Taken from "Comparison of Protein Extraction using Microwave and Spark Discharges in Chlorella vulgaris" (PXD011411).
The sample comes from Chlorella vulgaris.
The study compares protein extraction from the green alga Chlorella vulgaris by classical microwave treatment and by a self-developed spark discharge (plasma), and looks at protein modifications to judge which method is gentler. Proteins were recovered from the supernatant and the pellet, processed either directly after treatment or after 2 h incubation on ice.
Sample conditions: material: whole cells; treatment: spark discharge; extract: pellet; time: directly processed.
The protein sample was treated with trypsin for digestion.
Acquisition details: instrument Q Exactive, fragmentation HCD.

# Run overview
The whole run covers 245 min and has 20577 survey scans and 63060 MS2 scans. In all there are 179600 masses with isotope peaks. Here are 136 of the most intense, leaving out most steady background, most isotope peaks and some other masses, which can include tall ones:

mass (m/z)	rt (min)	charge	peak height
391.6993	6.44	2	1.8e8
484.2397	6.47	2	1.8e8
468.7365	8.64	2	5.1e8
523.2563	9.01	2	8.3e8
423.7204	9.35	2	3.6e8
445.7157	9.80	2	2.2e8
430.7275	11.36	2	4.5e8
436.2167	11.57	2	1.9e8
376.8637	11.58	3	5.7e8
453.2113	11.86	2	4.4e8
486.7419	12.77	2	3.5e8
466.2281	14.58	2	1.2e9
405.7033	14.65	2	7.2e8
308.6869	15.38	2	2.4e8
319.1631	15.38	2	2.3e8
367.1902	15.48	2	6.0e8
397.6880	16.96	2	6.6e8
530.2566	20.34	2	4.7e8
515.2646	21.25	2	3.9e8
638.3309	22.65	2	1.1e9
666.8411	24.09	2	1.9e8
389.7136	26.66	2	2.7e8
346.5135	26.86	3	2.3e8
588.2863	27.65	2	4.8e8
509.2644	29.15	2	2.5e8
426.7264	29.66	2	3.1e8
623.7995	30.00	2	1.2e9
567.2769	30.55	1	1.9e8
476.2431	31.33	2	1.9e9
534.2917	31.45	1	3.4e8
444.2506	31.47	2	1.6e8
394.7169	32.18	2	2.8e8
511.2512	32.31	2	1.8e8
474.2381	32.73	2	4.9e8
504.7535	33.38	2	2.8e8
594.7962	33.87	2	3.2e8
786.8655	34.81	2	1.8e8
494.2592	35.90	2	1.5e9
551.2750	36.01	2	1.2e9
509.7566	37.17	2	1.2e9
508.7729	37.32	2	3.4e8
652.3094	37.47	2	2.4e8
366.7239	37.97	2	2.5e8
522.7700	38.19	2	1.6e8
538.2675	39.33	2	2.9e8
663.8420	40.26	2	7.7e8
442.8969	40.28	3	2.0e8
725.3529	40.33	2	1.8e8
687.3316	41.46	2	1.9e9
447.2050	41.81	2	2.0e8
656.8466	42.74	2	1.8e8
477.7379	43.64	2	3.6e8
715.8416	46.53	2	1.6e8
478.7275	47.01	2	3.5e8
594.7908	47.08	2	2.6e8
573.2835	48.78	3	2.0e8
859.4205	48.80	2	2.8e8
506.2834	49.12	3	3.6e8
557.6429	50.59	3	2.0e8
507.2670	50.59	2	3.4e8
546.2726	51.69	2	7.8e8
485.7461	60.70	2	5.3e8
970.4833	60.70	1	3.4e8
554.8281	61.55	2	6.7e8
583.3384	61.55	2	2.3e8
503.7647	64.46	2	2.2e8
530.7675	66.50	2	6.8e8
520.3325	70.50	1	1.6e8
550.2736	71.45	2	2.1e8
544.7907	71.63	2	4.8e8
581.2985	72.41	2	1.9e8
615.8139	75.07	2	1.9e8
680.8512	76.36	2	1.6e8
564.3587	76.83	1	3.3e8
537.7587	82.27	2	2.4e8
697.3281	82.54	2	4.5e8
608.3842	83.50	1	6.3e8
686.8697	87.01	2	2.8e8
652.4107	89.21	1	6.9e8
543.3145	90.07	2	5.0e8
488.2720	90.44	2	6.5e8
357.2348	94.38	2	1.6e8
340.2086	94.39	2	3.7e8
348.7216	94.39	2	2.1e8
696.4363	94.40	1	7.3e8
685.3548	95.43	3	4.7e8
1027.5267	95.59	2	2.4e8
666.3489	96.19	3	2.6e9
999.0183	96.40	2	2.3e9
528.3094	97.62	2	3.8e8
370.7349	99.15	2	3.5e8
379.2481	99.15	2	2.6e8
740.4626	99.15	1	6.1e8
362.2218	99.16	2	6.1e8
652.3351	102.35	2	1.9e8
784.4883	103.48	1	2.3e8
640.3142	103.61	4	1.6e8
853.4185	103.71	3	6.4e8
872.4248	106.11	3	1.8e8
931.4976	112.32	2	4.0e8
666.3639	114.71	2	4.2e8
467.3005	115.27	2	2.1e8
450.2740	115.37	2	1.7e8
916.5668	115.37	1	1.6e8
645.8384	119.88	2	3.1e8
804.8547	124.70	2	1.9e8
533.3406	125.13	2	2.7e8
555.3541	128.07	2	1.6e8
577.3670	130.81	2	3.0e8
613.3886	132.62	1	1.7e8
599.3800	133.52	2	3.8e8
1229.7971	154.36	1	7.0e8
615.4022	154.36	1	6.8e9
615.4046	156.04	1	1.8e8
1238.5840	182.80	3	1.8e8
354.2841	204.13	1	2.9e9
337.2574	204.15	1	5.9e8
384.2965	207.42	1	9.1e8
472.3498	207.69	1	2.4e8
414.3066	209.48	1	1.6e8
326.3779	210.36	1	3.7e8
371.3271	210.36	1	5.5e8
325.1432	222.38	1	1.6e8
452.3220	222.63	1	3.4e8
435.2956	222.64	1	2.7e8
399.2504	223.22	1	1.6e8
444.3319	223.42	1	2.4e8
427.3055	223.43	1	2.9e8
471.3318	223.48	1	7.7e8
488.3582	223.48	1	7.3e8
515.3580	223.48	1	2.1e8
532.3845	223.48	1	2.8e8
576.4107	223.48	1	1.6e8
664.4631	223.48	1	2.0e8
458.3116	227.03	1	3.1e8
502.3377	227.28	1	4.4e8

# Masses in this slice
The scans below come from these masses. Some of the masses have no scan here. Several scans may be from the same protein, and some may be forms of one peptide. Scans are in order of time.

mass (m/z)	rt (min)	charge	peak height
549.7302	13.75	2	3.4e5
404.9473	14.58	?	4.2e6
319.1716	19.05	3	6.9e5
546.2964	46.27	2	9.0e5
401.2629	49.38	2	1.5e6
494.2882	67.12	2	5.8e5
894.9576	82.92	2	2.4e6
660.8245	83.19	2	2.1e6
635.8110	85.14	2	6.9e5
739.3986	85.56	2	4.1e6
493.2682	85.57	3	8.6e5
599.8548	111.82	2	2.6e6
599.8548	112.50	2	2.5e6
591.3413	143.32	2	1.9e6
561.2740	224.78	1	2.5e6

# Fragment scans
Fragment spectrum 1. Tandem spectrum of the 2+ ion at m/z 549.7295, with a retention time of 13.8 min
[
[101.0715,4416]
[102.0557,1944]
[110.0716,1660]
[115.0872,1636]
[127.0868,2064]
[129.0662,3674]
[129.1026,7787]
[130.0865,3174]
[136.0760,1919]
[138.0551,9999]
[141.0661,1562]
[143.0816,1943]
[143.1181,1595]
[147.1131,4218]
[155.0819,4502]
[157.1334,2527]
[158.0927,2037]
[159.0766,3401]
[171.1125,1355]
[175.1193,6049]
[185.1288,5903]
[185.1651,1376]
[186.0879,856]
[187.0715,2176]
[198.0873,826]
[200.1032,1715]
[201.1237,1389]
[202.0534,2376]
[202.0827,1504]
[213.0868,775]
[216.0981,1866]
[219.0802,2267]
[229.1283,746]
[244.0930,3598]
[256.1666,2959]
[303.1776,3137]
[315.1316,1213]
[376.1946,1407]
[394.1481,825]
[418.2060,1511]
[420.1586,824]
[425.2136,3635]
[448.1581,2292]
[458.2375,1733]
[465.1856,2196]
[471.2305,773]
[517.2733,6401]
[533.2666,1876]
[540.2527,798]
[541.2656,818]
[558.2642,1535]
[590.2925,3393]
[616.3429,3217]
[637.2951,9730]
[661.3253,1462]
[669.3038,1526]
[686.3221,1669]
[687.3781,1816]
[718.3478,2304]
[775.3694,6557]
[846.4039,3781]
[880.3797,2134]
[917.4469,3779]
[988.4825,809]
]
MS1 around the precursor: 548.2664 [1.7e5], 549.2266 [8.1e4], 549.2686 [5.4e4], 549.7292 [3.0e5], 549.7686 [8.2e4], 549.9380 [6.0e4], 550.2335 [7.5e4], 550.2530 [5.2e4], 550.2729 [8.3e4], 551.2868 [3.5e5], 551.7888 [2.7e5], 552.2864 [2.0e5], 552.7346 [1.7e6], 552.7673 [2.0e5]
Putative peptide: AM[Oxidation]QDPDYSR
Certainty: very high
From: Transaldolase (D9Q98_002423, A0A9D4TWT9)
Ions assigned:
ion	m/z
y1	175.1193
y3	425.2136
y5	637.2951
y7	880.3797
b2	219.0802
y1-NH3	158.0927
b2-CH4SO	155.0819
imm. Q	101.0715
imm. Y	136.0760

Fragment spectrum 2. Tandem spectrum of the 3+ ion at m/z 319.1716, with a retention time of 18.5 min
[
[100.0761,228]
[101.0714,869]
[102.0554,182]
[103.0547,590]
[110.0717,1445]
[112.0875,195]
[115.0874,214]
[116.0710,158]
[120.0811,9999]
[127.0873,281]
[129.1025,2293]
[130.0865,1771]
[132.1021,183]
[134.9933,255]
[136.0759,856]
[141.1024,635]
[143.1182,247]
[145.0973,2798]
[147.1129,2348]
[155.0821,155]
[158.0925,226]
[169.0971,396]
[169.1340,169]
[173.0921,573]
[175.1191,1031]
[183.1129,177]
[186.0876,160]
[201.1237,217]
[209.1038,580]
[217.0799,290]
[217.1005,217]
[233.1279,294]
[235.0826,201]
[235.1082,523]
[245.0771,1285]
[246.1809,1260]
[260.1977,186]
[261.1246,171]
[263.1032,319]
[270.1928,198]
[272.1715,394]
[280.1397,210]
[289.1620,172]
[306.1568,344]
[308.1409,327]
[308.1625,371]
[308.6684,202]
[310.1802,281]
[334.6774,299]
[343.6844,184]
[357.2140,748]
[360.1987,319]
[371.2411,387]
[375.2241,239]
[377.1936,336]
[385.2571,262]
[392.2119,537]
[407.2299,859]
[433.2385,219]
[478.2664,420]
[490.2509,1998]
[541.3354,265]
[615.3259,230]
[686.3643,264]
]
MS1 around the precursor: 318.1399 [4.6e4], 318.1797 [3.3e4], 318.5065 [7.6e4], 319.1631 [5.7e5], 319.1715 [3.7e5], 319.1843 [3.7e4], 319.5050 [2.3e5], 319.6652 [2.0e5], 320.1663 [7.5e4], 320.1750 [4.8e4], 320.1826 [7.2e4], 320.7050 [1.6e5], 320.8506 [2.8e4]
Putative peptide: TAPAHAPYK
Certainty: very high
From: H15 domain-containing protein (D9Q98_009893, A0A9D4TFN4)
Ions assigned:
ion	m/z
y1	147.1129
y2	310.1802
y3	407.2299
y4	478.2664
y5	615.3259
y5++	308.1625
y6	686.3643
y6++	343.6844
y7++	392.2119
b2	173.0921
y1-H2O	129.1025
y1-NH3	130.0865
b2-H2O	155.0821
a2	145.0973
int. AHA	280.1397
int. PAH	306.1568
int. APAH	377.1936
imm. H	110.0717
imm. Y	136.0759

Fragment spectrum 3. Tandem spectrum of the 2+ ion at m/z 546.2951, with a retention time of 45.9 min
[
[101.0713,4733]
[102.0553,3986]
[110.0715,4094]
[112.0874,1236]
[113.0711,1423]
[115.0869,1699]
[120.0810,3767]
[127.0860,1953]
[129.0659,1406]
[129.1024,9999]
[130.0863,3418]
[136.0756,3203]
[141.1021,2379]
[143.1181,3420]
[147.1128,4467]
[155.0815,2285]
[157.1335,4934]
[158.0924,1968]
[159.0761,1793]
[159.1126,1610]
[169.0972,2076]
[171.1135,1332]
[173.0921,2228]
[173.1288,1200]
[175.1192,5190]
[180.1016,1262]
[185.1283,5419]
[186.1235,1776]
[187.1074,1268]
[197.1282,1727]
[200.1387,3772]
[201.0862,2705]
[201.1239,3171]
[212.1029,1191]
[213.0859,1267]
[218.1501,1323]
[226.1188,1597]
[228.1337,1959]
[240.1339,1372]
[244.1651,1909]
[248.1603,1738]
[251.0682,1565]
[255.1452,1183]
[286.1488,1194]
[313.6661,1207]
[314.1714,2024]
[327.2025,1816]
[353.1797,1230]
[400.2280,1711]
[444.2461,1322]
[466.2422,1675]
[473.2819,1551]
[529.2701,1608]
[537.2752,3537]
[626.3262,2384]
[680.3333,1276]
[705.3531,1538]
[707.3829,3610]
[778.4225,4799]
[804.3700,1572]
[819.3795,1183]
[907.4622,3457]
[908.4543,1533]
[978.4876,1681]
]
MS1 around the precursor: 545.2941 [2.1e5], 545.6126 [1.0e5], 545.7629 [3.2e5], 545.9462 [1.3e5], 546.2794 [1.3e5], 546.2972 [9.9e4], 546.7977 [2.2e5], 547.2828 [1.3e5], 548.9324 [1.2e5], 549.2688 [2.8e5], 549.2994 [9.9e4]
Putative peptide: LAEAGLAYQR
Certainty: very high
From: Uncharacterized protein (D9Q98_005341, A0A9D4TM20)
Ions assigned:
ion	m/z
y1	175.1192
y3	466.2422
y4	537.2752
y6	707.3829
y7	778.4225
y8	907.4622
y9	978.4876
b2	185.1283
b3	314.1714
y1-NH3	158.0924
y2-NH3	286.1488
a2	157.1335
imm. Q	101.0713
imm. E	102.0553
imm. R-NH3	112.0874
imm. Y	136.0756

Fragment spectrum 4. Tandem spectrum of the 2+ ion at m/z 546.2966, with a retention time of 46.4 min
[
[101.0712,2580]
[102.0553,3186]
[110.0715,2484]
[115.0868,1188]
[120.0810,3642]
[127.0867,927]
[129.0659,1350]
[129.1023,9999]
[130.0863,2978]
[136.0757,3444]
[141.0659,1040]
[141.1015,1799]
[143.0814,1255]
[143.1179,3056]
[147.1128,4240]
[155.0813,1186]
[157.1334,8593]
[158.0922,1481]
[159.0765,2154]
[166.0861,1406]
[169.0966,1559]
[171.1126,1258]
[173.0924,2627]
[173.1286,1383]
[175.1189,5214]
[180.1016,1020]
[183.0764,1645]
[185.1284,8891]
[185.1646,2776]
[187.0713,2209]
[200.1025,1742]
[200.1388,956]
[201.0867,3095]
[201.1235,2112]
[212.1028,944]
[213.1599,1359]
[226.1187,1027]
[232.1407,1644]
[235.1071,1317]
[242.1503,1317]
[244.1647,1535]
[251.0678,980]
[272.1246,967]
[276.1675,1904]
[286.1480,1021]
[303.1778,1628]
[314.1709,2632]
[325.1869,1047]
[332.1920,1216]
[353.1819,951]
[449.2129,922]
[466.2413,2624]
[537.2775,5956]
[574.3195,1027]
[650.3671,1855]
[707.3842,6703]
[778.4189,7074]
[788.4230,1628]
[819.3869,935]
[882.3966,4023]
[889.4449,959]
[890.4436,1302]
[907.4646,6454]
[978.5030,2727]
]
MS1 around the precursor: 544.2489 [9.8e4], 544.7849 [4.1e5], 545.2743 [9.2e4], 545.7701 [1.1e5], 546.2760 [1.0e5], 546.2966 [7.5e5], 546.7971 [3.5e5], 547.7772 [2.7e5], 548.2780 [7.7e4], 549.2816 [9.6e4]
The same precursor as scan 3. Shared peaks include that scan's b3, y1, y3, y4, y6, y7, y8 and y9.
Putative peptide: LAEAGLAYQR
Certainty: very high
From: Uncharacterized protein (D9Q98_005341, A0A9D4TM20)
Ions assigned:
ion	m/z
y1	175.1189
y2	303.1778
y3	466.2413
y4	537.2775
y5	650.3671
y6	707.3842
y7	778.4189
y8	907.4646
y9	978.5030
b2	185.1284
b3	314.1709
y1-NH3	158.0922
y2-NH3	286.1480
y3-NH3	449.2129
y8-H2O	889.4449
y8-NH3	890.4436
a2	157.1334
int. AG	129.0659
int. GL-CO	143.1179
int. GL	171.1126
int. AE-CO	173.0924
int. AE-H2O	183.0764
int. AE	201.0867
int. AY	235.1071
int. AGL	242.1503
int. AEA	272.1246
imm. Q	101.0712
imm. E	102.0553
imm. Y	136.0757

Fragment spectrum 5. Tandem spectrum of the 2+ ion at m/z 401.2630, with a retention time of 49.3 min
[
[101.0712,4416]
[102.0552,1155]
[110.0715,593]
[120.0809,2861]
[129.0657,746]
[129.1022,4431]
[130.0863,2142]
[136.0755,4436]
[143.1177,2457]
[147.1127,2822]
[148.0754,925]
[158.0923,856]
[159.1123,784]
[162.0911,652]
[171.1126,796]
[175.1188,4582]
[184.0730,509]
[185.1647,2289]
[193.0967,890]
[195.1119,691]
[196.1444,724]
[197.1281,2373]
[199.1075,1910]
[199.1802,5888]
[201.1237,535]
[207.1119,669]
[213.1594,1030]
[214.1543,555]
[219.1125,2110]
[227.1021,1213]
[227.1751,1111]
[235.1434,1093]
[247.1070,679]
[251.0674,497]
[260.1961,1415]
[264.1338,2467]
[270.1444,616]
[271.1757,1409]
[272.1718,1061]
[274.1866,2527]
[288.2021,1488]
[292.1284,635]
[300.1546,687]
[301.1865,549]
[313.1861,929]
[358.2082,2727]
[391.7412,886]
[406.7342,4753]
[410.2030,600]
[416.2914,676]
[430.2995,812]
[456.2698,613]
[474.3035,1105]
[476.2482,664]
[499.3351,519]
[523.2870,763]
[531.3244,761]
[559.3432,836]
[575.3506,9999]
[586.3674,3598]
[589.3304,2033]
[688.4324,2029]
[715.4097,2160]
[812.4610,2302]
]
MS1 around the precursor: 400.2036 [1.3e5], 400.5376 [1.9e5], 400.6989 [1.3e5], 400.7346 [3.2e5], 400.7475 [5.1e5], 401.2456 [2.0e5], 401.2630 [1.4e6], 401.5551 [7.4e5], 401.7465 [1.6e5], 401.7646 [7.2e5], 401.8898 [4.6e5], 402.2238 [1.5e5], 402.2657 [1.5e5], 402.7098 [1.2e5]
Putative peptide: IITSVIR
Certainty: high
From: Uncharacterized protein (D9Q98_000546, A0A9D4TZA8)
Ions assigned:
ion	m/z
y1	175.1188
y2	288.2021
y4	474.3035
y5	575.3506
y6	688.4324
b2	227.1751
y1-NH3	158.0923
y2-NH3	271.1757
a2	199.1802

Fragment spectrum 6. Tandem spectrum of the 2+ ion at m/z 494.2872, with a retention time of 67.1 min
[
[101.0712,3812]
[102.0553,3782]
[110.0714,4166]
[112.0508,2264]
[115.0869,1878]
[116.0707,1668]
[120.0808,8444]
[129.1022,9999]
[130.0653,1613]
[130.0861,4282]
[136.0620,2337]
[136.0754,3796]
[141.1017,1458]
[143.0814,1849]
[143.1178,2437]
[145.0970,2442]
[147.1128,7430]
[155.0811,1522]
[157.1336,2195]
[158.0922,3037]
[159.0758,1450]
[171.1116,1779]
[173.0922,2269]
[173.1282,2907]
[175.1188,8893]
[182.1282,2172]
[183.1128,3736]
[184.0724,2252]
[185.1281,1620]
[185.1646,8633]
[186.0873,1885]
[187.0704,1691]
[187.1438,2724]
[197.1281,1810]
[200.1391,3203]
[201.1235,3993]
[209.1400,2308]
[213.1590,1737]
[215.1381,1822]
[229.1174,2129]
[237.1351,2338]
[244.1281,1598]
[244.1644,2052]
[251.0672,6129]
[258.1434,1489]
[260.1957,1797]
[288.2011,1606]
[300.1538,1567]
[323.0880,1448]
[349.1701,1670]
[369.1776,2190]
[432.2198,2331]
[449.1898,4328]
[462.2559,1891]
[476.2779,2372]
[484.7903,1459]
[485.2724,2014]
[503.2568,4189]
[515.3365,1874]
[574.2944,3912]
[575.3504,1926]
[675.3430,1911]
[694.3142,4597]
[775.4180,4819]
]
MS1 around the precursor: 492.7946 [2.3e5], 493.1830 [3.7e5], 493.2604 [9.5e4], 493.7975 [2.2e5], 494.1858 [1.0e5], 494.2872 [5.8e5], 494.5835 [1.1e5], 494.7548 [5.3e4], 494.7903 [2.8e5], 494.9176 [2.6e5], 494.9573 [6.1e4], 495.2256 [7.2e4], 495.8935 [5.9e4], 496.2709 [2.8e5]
Putative peptide: VLDAISIEK
Certainty: low
From: Methenyltetrahydrofolate cyclohydrolase (D9Q98_007530, A0A9D4TLH7), if the peptide is right
Ions assigned:
ion	m/z
y1	147.1128
y4	476.2779
y7	775.4180
b2	213.1590
y1-H2O	129.1022
y1-NH3	130.0861
y2-H2O	258.1434
a2	185.1646
imm. E	102.0553
Looks chimeric with: HVAAEADLTAAAADR (3+, m/z 494.58): y1 175.1188, b2 237.1351, y4 432.2198, y5 503.2568, y6 574.2944, y7 675.3430, b7 694.3142

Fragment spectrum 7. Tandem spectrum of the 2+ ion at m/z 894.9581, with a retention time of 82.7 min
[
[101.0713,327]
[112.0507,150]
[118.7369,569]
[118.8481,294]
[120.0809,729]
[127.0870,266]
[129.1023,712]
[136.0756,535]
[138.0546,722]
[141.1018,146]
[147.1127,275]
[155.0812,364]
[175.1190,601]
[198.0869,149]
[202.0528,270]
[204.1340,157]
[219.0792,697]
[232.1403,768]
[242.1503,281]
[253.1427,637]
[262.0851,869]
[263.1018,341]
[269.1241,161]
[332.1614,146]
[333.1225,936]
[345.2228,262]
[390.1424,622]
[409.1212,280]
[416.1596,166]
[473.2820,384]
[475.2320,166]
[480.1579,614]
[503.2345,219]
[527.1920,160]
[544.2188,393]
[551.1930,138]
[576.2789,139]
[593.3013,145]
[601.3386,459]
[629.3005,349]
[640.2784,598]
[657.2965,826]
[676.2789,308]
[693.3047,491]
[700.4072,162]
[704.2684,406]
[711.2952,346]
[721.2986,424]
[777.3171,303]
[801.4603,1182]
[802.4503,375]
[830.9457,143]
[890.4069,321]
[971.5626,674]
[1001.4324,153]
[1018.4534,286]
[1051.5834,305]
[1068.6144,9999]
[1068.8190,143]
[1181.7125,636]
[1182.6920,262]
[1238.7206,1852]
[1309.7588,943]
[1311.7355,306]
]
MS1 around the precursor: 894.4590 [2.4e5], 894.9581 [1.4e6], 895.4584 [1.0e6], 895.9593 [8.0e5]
Putative peptide: AM[Oxidation]NM[Oxidation]AGLPGITVQQIGR
Certainty: very high
From: 40S ribosomal protein S17 (D9Q98_006466, A0A9D4YV20)
Ions assigned:
ion	m/z
y1	175.1190
y2	232.1403
y3	345.2228
y4	473.2820
y5	601.3386
y6	700.4072
y7	801.4603
y9	971.5626
y10	1068.6144
y12	1238.7206
y13	1309.7588
b2	219.0792
b3	333.1225
b4	480.1579
b5	551.1930
b7	721.2986
y10-NH3	1051.5834
b2-CH4SO	155.0812
b3-CH4SO	269.1241
b4-CH4SO	416.1596
b6-CH4SO	544.2188
b7-NH3	704.2684
a7	693.3047
int. QI	242.1503
int. M[Oxidation]N	262.0851
int. NM[Oxidation]AG	390.1424
int. M[Oxidation]NM[Oxidation]	409.1212
imm. Q	101.0713

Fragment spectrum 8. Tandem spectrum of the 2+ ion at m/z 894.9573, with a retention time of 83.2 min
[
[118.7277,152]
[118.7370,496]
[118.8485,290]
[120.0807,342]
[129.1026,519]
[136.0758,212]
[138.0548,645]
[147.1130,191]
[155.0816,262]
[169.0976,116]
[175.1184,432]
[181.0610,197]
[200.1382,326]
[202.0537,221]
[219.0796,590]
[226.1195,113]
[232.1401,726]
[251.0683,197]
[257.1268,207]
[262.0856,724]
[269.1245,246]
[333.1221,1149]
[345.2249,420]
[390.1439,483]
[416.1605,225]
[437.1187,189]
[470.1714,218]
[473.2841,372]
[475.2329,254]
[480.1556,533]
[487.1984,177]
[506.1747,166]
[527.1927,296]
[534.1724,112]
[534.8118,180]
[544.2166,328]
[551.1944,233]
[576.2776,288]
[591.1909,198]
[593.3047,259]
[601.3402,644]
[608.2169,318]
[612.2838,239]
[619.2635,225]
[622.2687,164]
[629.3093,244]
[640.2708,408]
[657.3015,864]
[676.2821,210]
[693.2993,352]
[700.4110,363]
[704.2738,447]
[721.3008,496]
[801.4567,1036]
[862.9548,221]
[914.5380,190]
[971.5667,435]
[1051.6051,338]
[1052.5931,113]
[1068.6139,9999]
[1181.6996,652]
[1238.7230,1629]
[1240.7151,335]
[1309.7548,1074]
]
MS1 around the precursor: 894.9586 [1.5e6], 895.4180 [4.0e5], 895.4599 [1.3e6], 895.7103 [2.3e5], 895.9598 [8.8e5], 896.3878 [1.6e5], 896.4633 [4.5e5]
Same precursor as scan 7. Recurring here: scan 7's y4, y5, y6, y7, y9, y10, y12 and y13.
Putative peptide: AM[Oxidation]NM[Oxidation]AGLPGITVQQIGR
Certainty: very high
From: 40S ribosomal protein S17 (D9Q98_006466, A0A9D4YV20)
Ions assigned:
ion	m/z
y1	175.1184
y2	232.1401
y3	345.2249
y4	473.2841
y5	601.3402
y6	700.4110
y7	801.4567
y8	914.5380
y9	971.5667
y10	1068.6139
y10++	534.8118
y11	1181.6996
y12	1238.7230
y13	1309.7548
b2	219.0796
b3	333.1221
b4	480.1556
b5	551.1944
b6	608.2169
b7	721.3008
b2-CH4SO	155.0816
b3-CH4SO	269.1245
b4-CH4SO	416.1605
b5-CH4SO	487.1984
b5-NH3	534.1724
b6-CH4SO	544.2166
b6-NH3	591.1909
b7-CH4SO	657.3015
b7-NH3	704.2738
precursor-CH4SO++	862.9548
int. M[Oxidation]N	262.0856
int. NM[Oxidation]AG	390.1439

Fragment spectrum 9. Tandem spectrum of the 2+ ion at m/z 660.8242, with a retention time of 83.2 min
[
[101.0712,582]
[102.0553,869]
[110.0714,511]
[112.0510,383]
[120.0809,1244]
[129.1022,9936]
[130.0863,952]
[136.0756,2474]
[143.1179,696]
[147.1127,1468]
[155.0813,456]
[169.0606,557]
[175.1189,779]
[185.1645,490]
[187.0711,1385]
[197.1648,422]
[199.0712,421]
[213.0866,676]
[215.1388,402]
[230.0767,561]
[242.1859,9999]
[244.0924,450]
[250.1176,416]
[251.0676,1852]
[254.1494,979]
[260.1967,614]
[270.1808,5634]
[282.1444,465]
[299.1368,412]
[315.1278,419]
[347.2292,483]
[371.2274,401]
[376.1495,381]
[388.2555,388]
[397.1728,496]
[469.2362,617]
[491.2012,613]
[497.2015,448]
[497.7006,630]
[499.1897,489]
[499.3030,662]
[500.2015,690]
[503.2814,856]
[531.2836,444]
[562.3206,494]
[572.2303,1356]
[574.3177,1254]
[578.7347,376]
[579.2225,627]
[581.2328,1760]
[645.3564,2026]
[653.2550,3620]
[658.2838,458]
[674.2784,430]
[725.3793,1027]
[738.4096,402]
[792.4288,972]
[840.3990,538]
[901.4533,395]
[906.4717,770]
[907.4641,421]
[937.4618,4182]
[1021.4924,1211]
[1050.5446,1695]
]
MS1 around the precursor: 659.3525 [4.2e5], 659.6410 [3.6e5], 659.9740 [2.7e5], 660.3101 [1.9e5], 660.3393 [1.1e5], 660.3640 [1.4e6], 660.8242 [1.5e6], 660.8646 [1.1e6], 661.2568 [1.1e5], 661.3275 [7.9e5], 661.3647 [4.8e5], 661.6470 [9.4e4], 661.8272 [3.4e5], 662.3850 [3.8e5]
Putative peptide: EGIDNFAADQLK
Certainty: very high
From: Transaldolase (D9Q98_002423, A0A9D4TWT9)
Ions assigned:
ion	m/z
y1	147.1127
y2	260.1967
y3	388.2555
y4	503.2814
y5	574.3177
y6	645.3564
y7	792.4288
y8	906.4717
y9	1021.4924
b2	187.0711
y1-H2O	129.1022
y1-NH3	130.0863
y2-H2O	242.1859
y3-NH3	371.2274
b2-H2O	169.0606
b3-H2O	282.1444
b4-H2O	397.1728
b6-H2O	658.2838
a1	102.0553
int. ADQ	315.1278
imm. Q	101.0712
imm. F	120.0809

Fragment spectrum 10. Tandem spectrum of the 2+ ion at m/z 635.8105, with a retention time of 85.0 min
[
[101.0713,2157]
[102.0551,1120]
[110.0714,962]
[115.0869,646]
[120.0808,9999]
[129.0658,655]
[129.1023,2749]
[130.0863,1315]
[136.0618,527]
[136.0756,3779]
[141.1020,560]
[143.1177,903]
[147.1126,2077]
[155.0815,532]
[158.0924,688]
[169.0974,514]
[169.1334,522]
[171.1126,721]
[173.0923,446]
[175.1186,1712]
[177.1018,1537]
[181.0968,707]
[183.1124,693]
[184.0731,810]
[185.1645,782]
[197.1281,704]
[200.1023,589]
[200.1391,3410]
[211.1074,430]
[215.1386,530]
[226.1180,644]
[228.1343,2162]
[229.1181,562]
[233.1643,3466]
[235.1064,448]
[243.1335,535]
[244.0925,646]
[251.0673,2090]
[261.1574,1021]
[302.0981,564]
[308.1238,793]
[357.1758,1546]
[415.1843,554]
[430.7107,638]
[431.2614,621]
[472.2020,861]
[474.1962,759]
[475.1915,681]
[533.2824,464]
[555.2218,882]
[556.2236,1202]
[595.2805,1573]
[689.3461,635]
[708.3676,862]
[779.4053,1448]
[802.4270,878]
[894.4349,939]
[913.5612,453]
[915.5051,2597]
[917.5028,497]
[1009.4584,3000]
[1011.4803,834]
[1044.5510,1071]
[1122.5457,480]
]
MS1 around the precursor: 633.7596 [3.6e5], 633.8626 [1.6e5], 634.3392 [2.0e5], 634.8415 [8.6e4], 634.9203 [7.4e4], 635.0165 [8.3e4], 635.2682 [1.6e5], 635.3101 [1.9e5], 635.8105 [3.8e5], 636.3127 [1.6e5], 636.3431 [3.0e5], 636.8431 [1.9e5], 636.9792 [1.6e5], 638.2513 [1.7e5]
Putative peptide: FLDDAIYQER as its M+1 isotope
Certainty: very high
From: Transaldolase (D9Q98_002423, A0A9D4TWT9)
Ions assigned:
ion	m/z
y1	175.1186
y4	595.2805
y5	708.3676
y6	779.4053
y7	894.4349
y8	1009.4584
y9	1122.5457
b2	261.1574
y1-NH3	158.0924
a2	233.1643
int. DDA	302.0981
int. LDDA	415.1843
imm. Q	101.0713
imm. E	102.0551
imm. F	120.0808
imm. Y	136.0756

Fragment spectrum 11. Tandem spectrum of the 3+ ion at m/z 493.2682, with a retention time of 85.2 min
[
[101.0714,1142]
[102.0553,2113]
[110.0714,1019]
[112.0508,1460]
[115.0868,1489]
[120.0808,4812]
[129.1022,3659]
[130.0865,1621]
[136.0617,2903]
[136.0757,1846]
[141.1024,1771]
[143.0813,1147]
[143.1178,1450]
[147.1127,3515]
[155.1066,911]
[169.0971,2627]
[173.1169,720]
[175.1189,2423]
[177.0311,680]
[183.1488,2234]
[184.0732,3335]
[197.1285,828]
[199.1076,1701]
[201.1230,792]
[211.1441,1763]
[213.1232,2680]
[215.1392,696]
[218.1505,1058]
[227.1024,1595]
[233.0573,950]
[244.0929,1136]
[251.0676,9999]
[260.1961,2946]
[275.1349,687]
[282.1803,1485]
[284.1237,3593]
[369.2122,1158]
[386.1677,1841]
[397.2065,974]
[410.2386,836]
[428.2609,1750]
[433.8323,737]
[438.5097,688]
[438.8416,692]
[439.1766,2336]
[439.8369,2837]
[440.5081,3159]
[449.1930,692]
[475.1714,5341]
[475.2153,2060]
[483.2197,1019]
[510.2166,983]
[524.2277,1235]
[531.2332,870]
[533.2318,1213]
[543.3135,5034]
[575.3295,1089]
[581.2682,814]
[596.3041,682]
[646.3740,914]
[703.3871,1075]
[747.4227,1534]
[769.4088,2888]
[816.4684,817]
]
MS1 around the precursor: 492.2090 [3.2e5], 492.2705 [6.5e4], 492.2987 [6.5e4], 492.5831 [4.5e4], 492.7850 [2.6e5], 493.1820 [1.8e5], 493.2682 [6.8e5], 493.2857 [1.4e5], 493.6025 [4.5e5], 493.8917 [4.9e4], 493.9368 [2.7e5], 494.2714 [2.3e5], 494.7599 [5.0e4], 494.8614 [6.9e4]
Putative peptide: AADQPLLPEPADIK
Certainty: very high
From: Uncharacterized protein (D9Q98_000546, A0A9D4TZA8)
Ions assigned:
ion	m/z
y1	147.1127
y2	260.1961
y5	543.3135
y7	769.4088
b2	143.0813
b4	386.1677
b5	483.2197
b6	596.3041
y1-H2O	129.1022
y1-NH3	130.0865
a2	115.0868
imm. Q	101.0714
imm. E	102.0553

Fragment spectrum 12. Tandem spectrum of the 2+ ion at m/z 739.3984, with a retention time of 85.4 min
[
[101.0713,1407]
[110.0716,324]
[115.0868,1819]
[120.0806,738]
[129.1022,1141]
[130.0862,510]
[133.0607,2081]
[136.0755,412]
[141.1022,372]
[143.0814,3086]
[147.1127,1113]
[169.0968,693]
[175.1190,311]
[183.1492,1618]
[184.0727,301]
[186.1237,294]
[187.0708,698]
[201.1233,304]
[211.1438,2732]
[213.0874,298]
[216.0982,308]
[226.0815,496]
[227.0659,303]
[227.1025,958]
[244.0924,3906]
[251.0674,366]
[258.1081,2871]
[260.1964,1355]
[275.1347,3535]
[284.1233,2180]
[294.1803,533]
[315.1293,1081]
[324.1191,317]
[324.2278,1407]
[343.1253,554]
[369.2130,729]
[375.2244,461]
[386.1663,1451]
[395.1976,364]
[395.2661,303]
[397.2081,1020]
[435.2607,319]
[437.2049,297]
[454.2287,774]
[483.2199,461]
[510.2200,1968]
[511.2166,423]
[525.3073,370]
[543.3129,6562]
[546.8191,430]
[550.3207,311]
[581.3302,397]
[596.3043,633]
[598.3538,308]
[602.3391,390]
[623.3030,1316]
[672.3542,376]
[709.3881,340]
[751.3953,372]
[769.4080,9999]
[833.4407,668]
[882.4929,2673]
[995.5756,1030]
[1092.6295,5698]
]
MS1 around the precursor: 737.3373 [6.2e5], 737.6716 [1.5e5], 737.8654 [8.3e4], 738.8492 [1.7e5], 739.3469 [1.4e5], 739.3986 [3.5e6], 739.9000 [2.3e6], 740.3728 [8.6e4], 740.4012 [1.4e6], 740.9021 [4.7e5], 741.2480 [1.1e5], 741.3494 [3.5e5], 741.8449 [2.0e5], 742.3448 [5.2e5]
The same neutral mass as scan 11, at another charge and at about the same time. Recurring here: that scan's b2, b4, b5, b6, y1, y2, y5 and y7.
Putative peptide: AADQPLLPEPADIK
Certainty: very high
From: Uncharacterized protein (D9Q98_000546, A0A9D4TZA8)
Ions assigned:
ion	m/z
y1	147.1127
y2	260.1964
y3	375.2244
y5	543.3129
y6	672.3542
y7	769.4080
y8	882.4929
y9	995.5756
y10	1092.6295
y10++	546.8191
b2	143.0814
b3	258.1081
b4	386.1663
b5	483.2199
b6	596.3043
b7	709.3881
y1-H2O	129.1022
y1-NH3	130.0862
y5-H2O	525.3073
y7-H2O	751.3953
y11-NH3++	602.3391
a2	115.0868
int. PA-CO	141.1022
int. PA	169.0968
int. PL-CO	183.1492
int. AD	187.0708
int. PL	211.1438
int. DQ-CO	216.0982
int. PE	227.1025
int. DQ	244.0924
int. PAD	284.1233
int. ADQ	315.1293
int. PLL	324.2278
int. PADI	397.2081
int. DQPL	454.2287
int. PEPAD	510.2200
int. PLLPE	550.3207
int. PEPADI	623.3030
imm. Q	101.0713

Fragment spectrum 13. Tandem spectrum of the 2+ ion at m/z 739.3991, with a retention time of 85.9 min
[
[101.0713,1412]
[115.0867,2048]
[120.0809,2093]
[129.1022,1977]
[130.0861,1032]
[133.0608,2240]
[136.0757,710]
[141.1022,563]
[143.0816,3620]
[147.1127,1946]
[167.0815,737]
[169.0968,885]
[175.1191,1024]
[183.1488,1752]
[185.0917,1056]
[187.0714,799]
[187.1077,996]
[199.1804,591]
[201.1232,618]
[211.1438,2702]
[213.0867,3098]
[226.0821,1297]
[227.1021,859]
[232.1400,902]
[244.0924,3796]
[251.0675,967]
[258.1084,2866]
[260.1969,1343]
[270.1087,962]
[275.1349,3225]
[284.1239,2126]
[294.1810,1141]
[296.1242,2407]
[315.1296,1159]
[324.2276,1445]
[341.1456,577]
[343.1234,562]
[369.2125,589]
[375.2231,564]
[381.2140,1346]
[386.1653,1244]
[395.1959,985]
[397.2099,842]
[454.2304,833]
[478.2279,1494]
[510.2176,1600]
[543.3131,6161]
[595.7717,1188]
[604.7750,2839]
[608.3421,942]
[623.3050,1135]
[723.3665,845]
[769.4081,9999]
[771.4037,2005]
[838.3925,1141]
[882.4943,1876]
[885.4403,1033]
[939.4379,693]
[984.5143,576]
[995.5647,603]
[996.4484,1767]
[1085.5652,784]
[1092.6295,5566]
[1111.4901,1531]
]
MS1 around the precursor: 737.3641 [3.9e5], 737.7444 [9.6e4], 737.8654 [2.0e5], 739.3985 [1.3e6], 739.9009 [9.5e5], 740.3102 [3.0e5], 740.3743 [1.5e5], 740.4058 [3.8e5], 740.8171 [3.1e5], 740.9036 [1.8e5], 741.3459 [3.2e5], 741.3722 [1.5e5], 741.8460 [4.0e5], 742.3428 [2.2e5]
The same neutral mass as scan 11, at another charge. The peaks in common include scan 11's b2, b4, y1, y2, y5 and y7.
Putative peptide: AADQPLLPEPADIK
Certainty: very high
From: Uncharacterized protein (D9Q98_000546, A0A9D4TZA8)
Ions assigned:
ion	m/z
y1	147.1127
y2	260.1969
y3	375.2231
y5	543.3131
y7	769.4081
y8	882.4943
y10	1092.6295
b2	143.0816
b3	258.1084
b4	386.1653
y1-H2O	129.1022
y1-NH3	130.0861
b11-H2O	1085.5652
a2	115.0867
int. PAD	284.1239
int. ADQ	315.1296
int. PLL	324.2276
int. DQP	341.1456
int. PADI	397.2099
int. DQPL	454.2304
int. PEPAD	510.2176
int. PEPADI	623.3050
imm. Q	101.0713

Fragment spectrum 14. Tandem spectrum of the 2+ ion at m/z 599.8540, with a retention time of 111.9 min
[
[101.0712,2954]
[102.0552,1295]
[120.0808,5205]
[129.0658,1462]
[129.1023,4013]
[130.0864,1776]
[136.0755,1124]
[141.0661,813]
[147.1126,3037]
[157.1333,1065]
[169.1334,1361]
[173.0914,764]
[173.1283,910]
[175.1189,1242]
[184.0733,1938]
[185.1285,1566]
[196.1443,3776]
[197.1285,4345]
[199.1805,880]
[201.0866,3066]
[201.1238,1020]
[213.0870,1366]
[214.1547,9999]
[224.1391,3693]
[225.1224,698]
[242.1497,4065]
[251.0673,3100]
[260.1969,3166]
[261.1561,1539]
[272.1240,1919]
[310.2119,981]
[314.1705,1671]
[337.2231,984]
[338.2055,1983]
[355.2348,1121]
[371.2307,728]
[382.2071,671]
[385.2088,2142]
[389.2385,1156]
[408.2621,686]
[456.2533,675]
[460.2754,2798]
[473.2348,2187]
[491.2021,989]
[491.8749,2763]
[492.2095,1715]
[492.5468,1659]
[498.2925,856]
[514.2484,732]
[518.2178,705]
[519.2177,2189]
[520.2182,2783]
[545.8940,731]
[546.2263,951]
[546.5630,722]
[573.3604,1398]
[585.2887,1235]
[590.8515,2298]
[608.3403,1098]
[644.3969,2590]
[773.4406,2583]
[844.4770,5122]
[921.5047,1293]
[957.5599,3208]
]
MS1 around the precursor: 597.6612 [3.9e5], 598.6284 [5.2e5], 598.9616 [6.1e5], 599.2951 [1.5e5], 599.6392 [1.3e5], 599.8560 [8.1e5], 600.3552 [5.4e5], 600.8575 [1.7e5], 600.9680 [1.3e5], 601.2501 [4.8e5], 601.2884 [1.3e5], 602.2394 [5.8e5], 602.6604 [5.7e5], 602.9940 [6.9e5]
Putative peptide: QLIAEAIAELK
Certainty: very high
From: H15 domain-containing protein (D9Q98_009893, A0A9D4TFN4)
Ions assigned:
ion	m/z
y1	147.1126
y2	260.1969
y3	389.2385
y4	460.2754
y5	573.3604
y6	644.3969
y7	773.4406
y8	844.4770
y9	957.5599
b2	242.1497
b3	355.2348
y1-H2O	129.1023
y1-NH3	130.0864
y3-H2O	371.2307
b2-H2O	224.1391
b2-NH3	225.1224
b3-H2O	337.2231
b3-NH3	338.2055
b4-H2O	408.2621
b6-H2O	608.3403
b9-H2O	921.5047
a1	101.0712
a2	214.1547
precursor-H2O++	590.8515
int. IA-CO	157.1333
int. AE-CO	173.0914
int. IA	185.1285
int. AE	201.0866
int. AEA	272.1240
int. IAE	314.1705
int. IAEA	385.2088
imm. E	102.0552

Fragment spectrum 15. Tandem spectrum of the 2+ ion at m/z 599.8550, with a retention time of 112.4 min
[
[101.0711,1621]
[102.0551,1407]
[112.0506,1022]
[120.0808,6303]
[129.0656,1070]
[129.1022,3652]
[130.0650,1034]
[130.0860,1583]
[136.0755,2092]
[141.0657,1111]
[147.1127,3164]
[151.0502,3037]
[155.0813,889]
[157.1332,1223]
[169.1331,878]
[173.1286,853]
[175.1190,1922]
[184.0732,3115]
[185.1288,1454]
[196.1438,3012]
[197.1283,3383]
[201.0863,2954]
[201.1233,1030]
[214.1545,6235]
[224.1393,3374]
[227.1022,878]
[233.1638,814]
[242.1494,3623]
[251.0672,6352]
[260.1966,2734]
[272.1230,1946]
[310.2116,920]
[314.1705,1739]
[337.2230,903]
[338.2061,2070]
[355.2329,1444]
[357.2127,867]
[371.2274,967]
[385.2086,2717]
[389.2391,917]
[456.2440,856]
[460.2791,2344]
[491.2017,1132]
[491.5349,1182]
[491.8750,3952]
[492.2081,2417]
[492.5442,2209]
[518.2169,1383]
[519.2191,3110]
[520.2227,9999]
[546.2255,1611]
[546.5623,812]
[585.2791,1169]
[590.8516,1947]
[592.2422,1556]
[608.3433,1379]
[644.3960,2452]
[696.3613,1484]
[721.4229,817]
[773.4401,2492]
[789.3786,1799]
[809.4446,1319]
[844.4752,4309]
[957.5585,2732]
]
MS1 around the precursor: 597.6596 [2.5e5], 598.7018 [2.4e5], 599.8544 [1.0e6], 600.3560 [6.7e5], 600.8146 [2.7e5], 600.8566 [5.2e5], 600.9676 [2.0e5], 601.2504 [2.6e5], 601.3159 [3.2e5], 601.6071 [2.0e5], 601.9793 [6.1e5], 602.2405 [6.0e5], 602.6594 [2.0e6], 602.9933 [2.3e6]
Same precursor as scan 14. The peaks in common include scan 14's y1, y2, y3, y4, y6, y7, y8 and y9.
Putative peptide: QLIAEAIAELK
Certainty: very high
From: H15 domain-containing protein (D9Q98_009893, A0A9D4TFN4)
Ions assigned:
ion	m/z
y1	147.1127
y2	260.1966
y3	389.2391
y4	460.2791
y6	644.3960
y7	773.4401
y8	844.4752
y9	957.5585
b2	242.1494
b3	355.2329
y1-H2O	129.1022
y1-NH3	130.0860
y3-H2O	371.2274
b2-H2O	224.1393
b3-H2O	337.2230
b3-NH3	338.2061
b6-H2O	608.3433
b7-H2O	721.4229
a1	101.0711
a2	214.1545
precursor-H2O++	590.8516
int. AEA	272.1230
int. IAE	314.1705
int. IAEA	385.2086
imm. E	102.0551

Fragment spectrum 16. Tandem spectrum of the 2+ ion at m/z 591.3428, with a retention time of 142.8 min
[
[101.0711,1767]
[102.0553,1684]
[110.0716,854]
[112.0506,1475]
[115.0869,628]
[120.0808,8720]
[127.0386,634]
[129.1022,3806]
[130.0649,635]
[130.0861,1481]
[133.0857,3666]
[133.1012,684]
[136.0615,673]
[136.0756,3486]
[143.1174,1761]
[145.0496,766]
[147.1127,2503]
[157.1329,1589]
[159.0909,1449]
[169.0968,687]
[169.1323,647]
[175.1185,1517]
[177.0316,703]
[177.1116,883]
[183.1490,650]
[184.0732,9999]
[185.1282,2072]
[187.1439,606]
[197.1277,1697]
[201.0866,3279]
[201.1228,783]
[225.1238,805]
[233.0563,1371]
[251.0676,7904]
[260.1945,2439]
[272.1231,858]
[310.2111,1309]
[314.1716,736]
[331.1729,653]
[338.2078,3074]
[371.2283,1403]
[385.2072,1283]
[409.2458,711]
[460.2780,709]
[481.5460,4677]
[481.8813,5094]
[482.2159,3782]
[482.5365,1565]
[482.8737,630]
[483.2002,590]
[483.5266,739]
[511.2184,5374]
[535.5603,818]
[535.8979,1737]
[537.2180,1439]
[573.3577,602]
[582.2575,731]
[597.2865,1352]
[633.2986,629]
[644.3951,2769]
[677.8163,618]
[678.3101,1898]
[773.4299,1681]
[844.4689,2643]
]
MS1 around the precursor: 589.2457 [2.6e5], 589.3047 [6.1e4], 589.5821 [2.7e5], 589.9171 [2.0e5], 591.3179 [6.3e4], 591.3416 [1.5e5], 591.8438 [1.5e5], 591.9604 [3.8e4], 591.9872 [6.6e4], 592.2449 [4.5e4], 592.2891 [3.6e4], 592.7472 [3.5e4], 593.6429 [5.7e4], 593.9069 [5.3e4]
Relative to scan 14, the neutral mass is about 17.02 Da lighter. Shared peaks include scan 14's y1, y2, y4, y5, y6, y7 and y8. Shifted by that mass: that scan's b2 to 225.1238, b3 to 338.2078.
Putative peptide: [Gln->pyro-Glu]-QLIAEAIAELK
Certainty: very high
From: H15 domain-containing protein (D9Q98_009893, A0A9D4TFN4)
Ions assigned:
ion	m/z
y1	147.1127
y2	260.1945
y4	460.2780
y5	573.3577
y6	644.3951
y7	773.4299
y8	844.4689
b2	225.1238
b3	338.2078
b4	409.2458
y1-H2O	129.1022
y1-NH3	130.0861
y3-H2O	371.2283
a2	197.1277
a3	310.2111
imm. Q	101.0711
imm. E	102.0553

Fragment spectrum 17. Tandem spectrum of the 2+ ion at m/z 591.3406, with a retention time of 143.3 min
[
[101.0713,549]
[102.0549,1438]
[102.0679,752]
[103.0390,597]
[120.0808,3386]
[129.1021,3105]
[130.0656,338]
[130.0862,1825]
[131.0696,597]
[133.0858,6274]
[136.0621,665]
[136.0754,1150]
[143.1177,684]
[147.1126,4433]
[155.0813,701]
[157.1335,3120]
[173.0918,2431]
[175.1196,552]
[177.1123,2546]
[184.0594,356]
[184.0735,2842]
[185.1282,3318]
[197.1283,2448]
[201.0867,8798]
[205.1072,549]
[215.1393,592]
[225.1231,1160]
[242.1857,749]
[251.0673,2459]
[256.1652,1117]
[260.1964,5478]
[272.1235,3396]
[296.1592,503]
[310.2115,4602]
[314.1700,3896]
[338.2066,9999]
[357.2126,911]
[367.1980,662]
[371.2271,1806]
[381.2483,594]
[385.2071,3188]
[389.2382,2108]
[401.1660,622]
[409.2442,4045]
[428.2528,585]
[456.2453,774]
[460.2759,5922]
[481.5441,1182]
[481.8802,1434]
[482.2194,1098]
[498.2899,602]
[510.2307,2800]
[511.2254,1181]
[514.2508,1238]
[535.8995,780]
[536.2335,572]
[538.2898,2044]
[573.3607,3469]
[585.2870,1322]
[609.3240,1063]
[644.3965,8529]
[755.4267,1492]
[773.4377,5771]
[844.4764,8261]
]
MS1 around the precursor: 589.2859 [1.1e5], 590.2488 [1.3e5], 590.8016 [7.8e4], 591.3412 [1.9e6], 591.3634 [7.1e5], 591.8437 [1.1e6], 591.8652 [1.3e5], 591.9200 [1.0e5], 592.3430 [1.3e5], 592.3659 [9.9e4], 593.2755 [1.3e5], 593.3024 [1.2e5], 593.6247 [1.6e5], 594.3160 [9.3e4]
The same precursor as scan 16. Recurring here: scan 16's b4, y1, y2, y4, y5, y6, y7 and y8.
Putative peptide: [Gln->pyro-Glu]-QLIAEAIAELK
Certainty: very high
From: H15 domain-containing protein (D9Q98_009893, A0A9D4TFN4)
Ions assigned:
ion	m/z
y1	147.1126
y2	260.1964
y3	389.2382
y4	460.2759
y5	573.3607
y6	644.3965
y7	773.4377
y8	844.4764
b2	225.1231
b3	338.2066
b4	409.2442
b5	538.2898
b6	609.3240
y1-H2O	129.1021
y1-NH3	130.0862
y2-H2O	242.1857
y3-H2O	371.2271
y7-H2O	755.4267
a2	197.1283
a3	310.2115
a4	381.2483
int. IA-CO	157.1335
int. AE-CO	173.0918
int. IA	185.1282
int. AE	201.0867
int. AIA	256.1652
int. AEA	272.1235
int. IAE-H2O	296.1592
int. IAE	314.1700
int. IAEA	385.2071
imm. Q	101.0713
imm. E	102.0549

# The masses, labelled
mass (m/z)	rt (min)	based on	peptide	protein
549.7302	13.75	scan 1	AM[Oxidation]QDPDYSR	Transaldolase (A0A9D4TWT9)
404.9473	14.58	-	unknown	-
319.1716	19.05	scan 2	TAPAHAPYK	H15 domain-containing protein (A0A9D4TFN4)
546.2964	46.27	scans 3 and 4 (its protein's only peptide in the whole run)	LAEAGLAYQR	Uncharacterized protein (A0A9D4TM20) (rests on one peptide)
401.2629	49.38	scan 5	IITSVIR	Uncharacterized protein (A0A9D4TZA8)
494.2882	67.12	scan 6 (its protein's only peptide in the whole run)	VLDAISIEK (only a guess)	Methenyltetrahydrofolate cyclohydrolase (A0A9D4TLH7), if the peptide is right (rests on one peptide)
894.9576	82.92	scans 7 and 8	AM[Oxidation]NM[Oxidation]AGLPGITVQQIGR	40S ribosomal protein S17 (A0A9D4YV20)
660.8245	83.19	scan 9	EGIDNFAADQLK	Transaldolase (A0A9D4TWT9)
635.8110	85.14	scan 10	FLDDAIYQER as its M+1 isotope	Transaldolase (A0A9D4TWT9)
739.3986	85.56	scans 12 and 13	AADQPLLPEPADIK	Uncharacterized protein (A0A9D4TZA8)
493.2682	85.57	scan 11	AADQPLLPEPADIK	Uncharacterized protein (A0A9D4TZA8)
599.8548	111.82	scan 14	QLIAEAIAELK	H15 domain-containing protein (A0A9D4TFN4)
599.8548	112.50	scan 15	QLIAEAIAELK	H15 domain-containing protein (A0A9D4TFN4)
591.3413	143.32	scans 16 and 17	[Gln->pyro-Glu]-QLIAEAIAELK	H15 domain-containing protein (A0A9D4TFN4)
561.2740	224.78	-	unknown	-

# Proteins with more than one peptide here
- Scans 1, 9 and 10: 3 peptides of Transaldolase (D9Q98_002423, A0A9D4TWT9). These scans cover residues 58-76 and 317-328 of its 341 residues.
- Scans 2, 14, 15, 16 and 17: 2 peptides of H15 domain-containing protein (D9Q98_009893, A0A9D4TFN4). These scans cover residues 4-23 of its 177 residues.
- Scans 5, 11, 12 and 13: 2 peptides of Uncharacterized protein (D9Q98_000546, A0A9D4TZA8). These scans cover residues 304-310 and 333-346 of its 351 residues.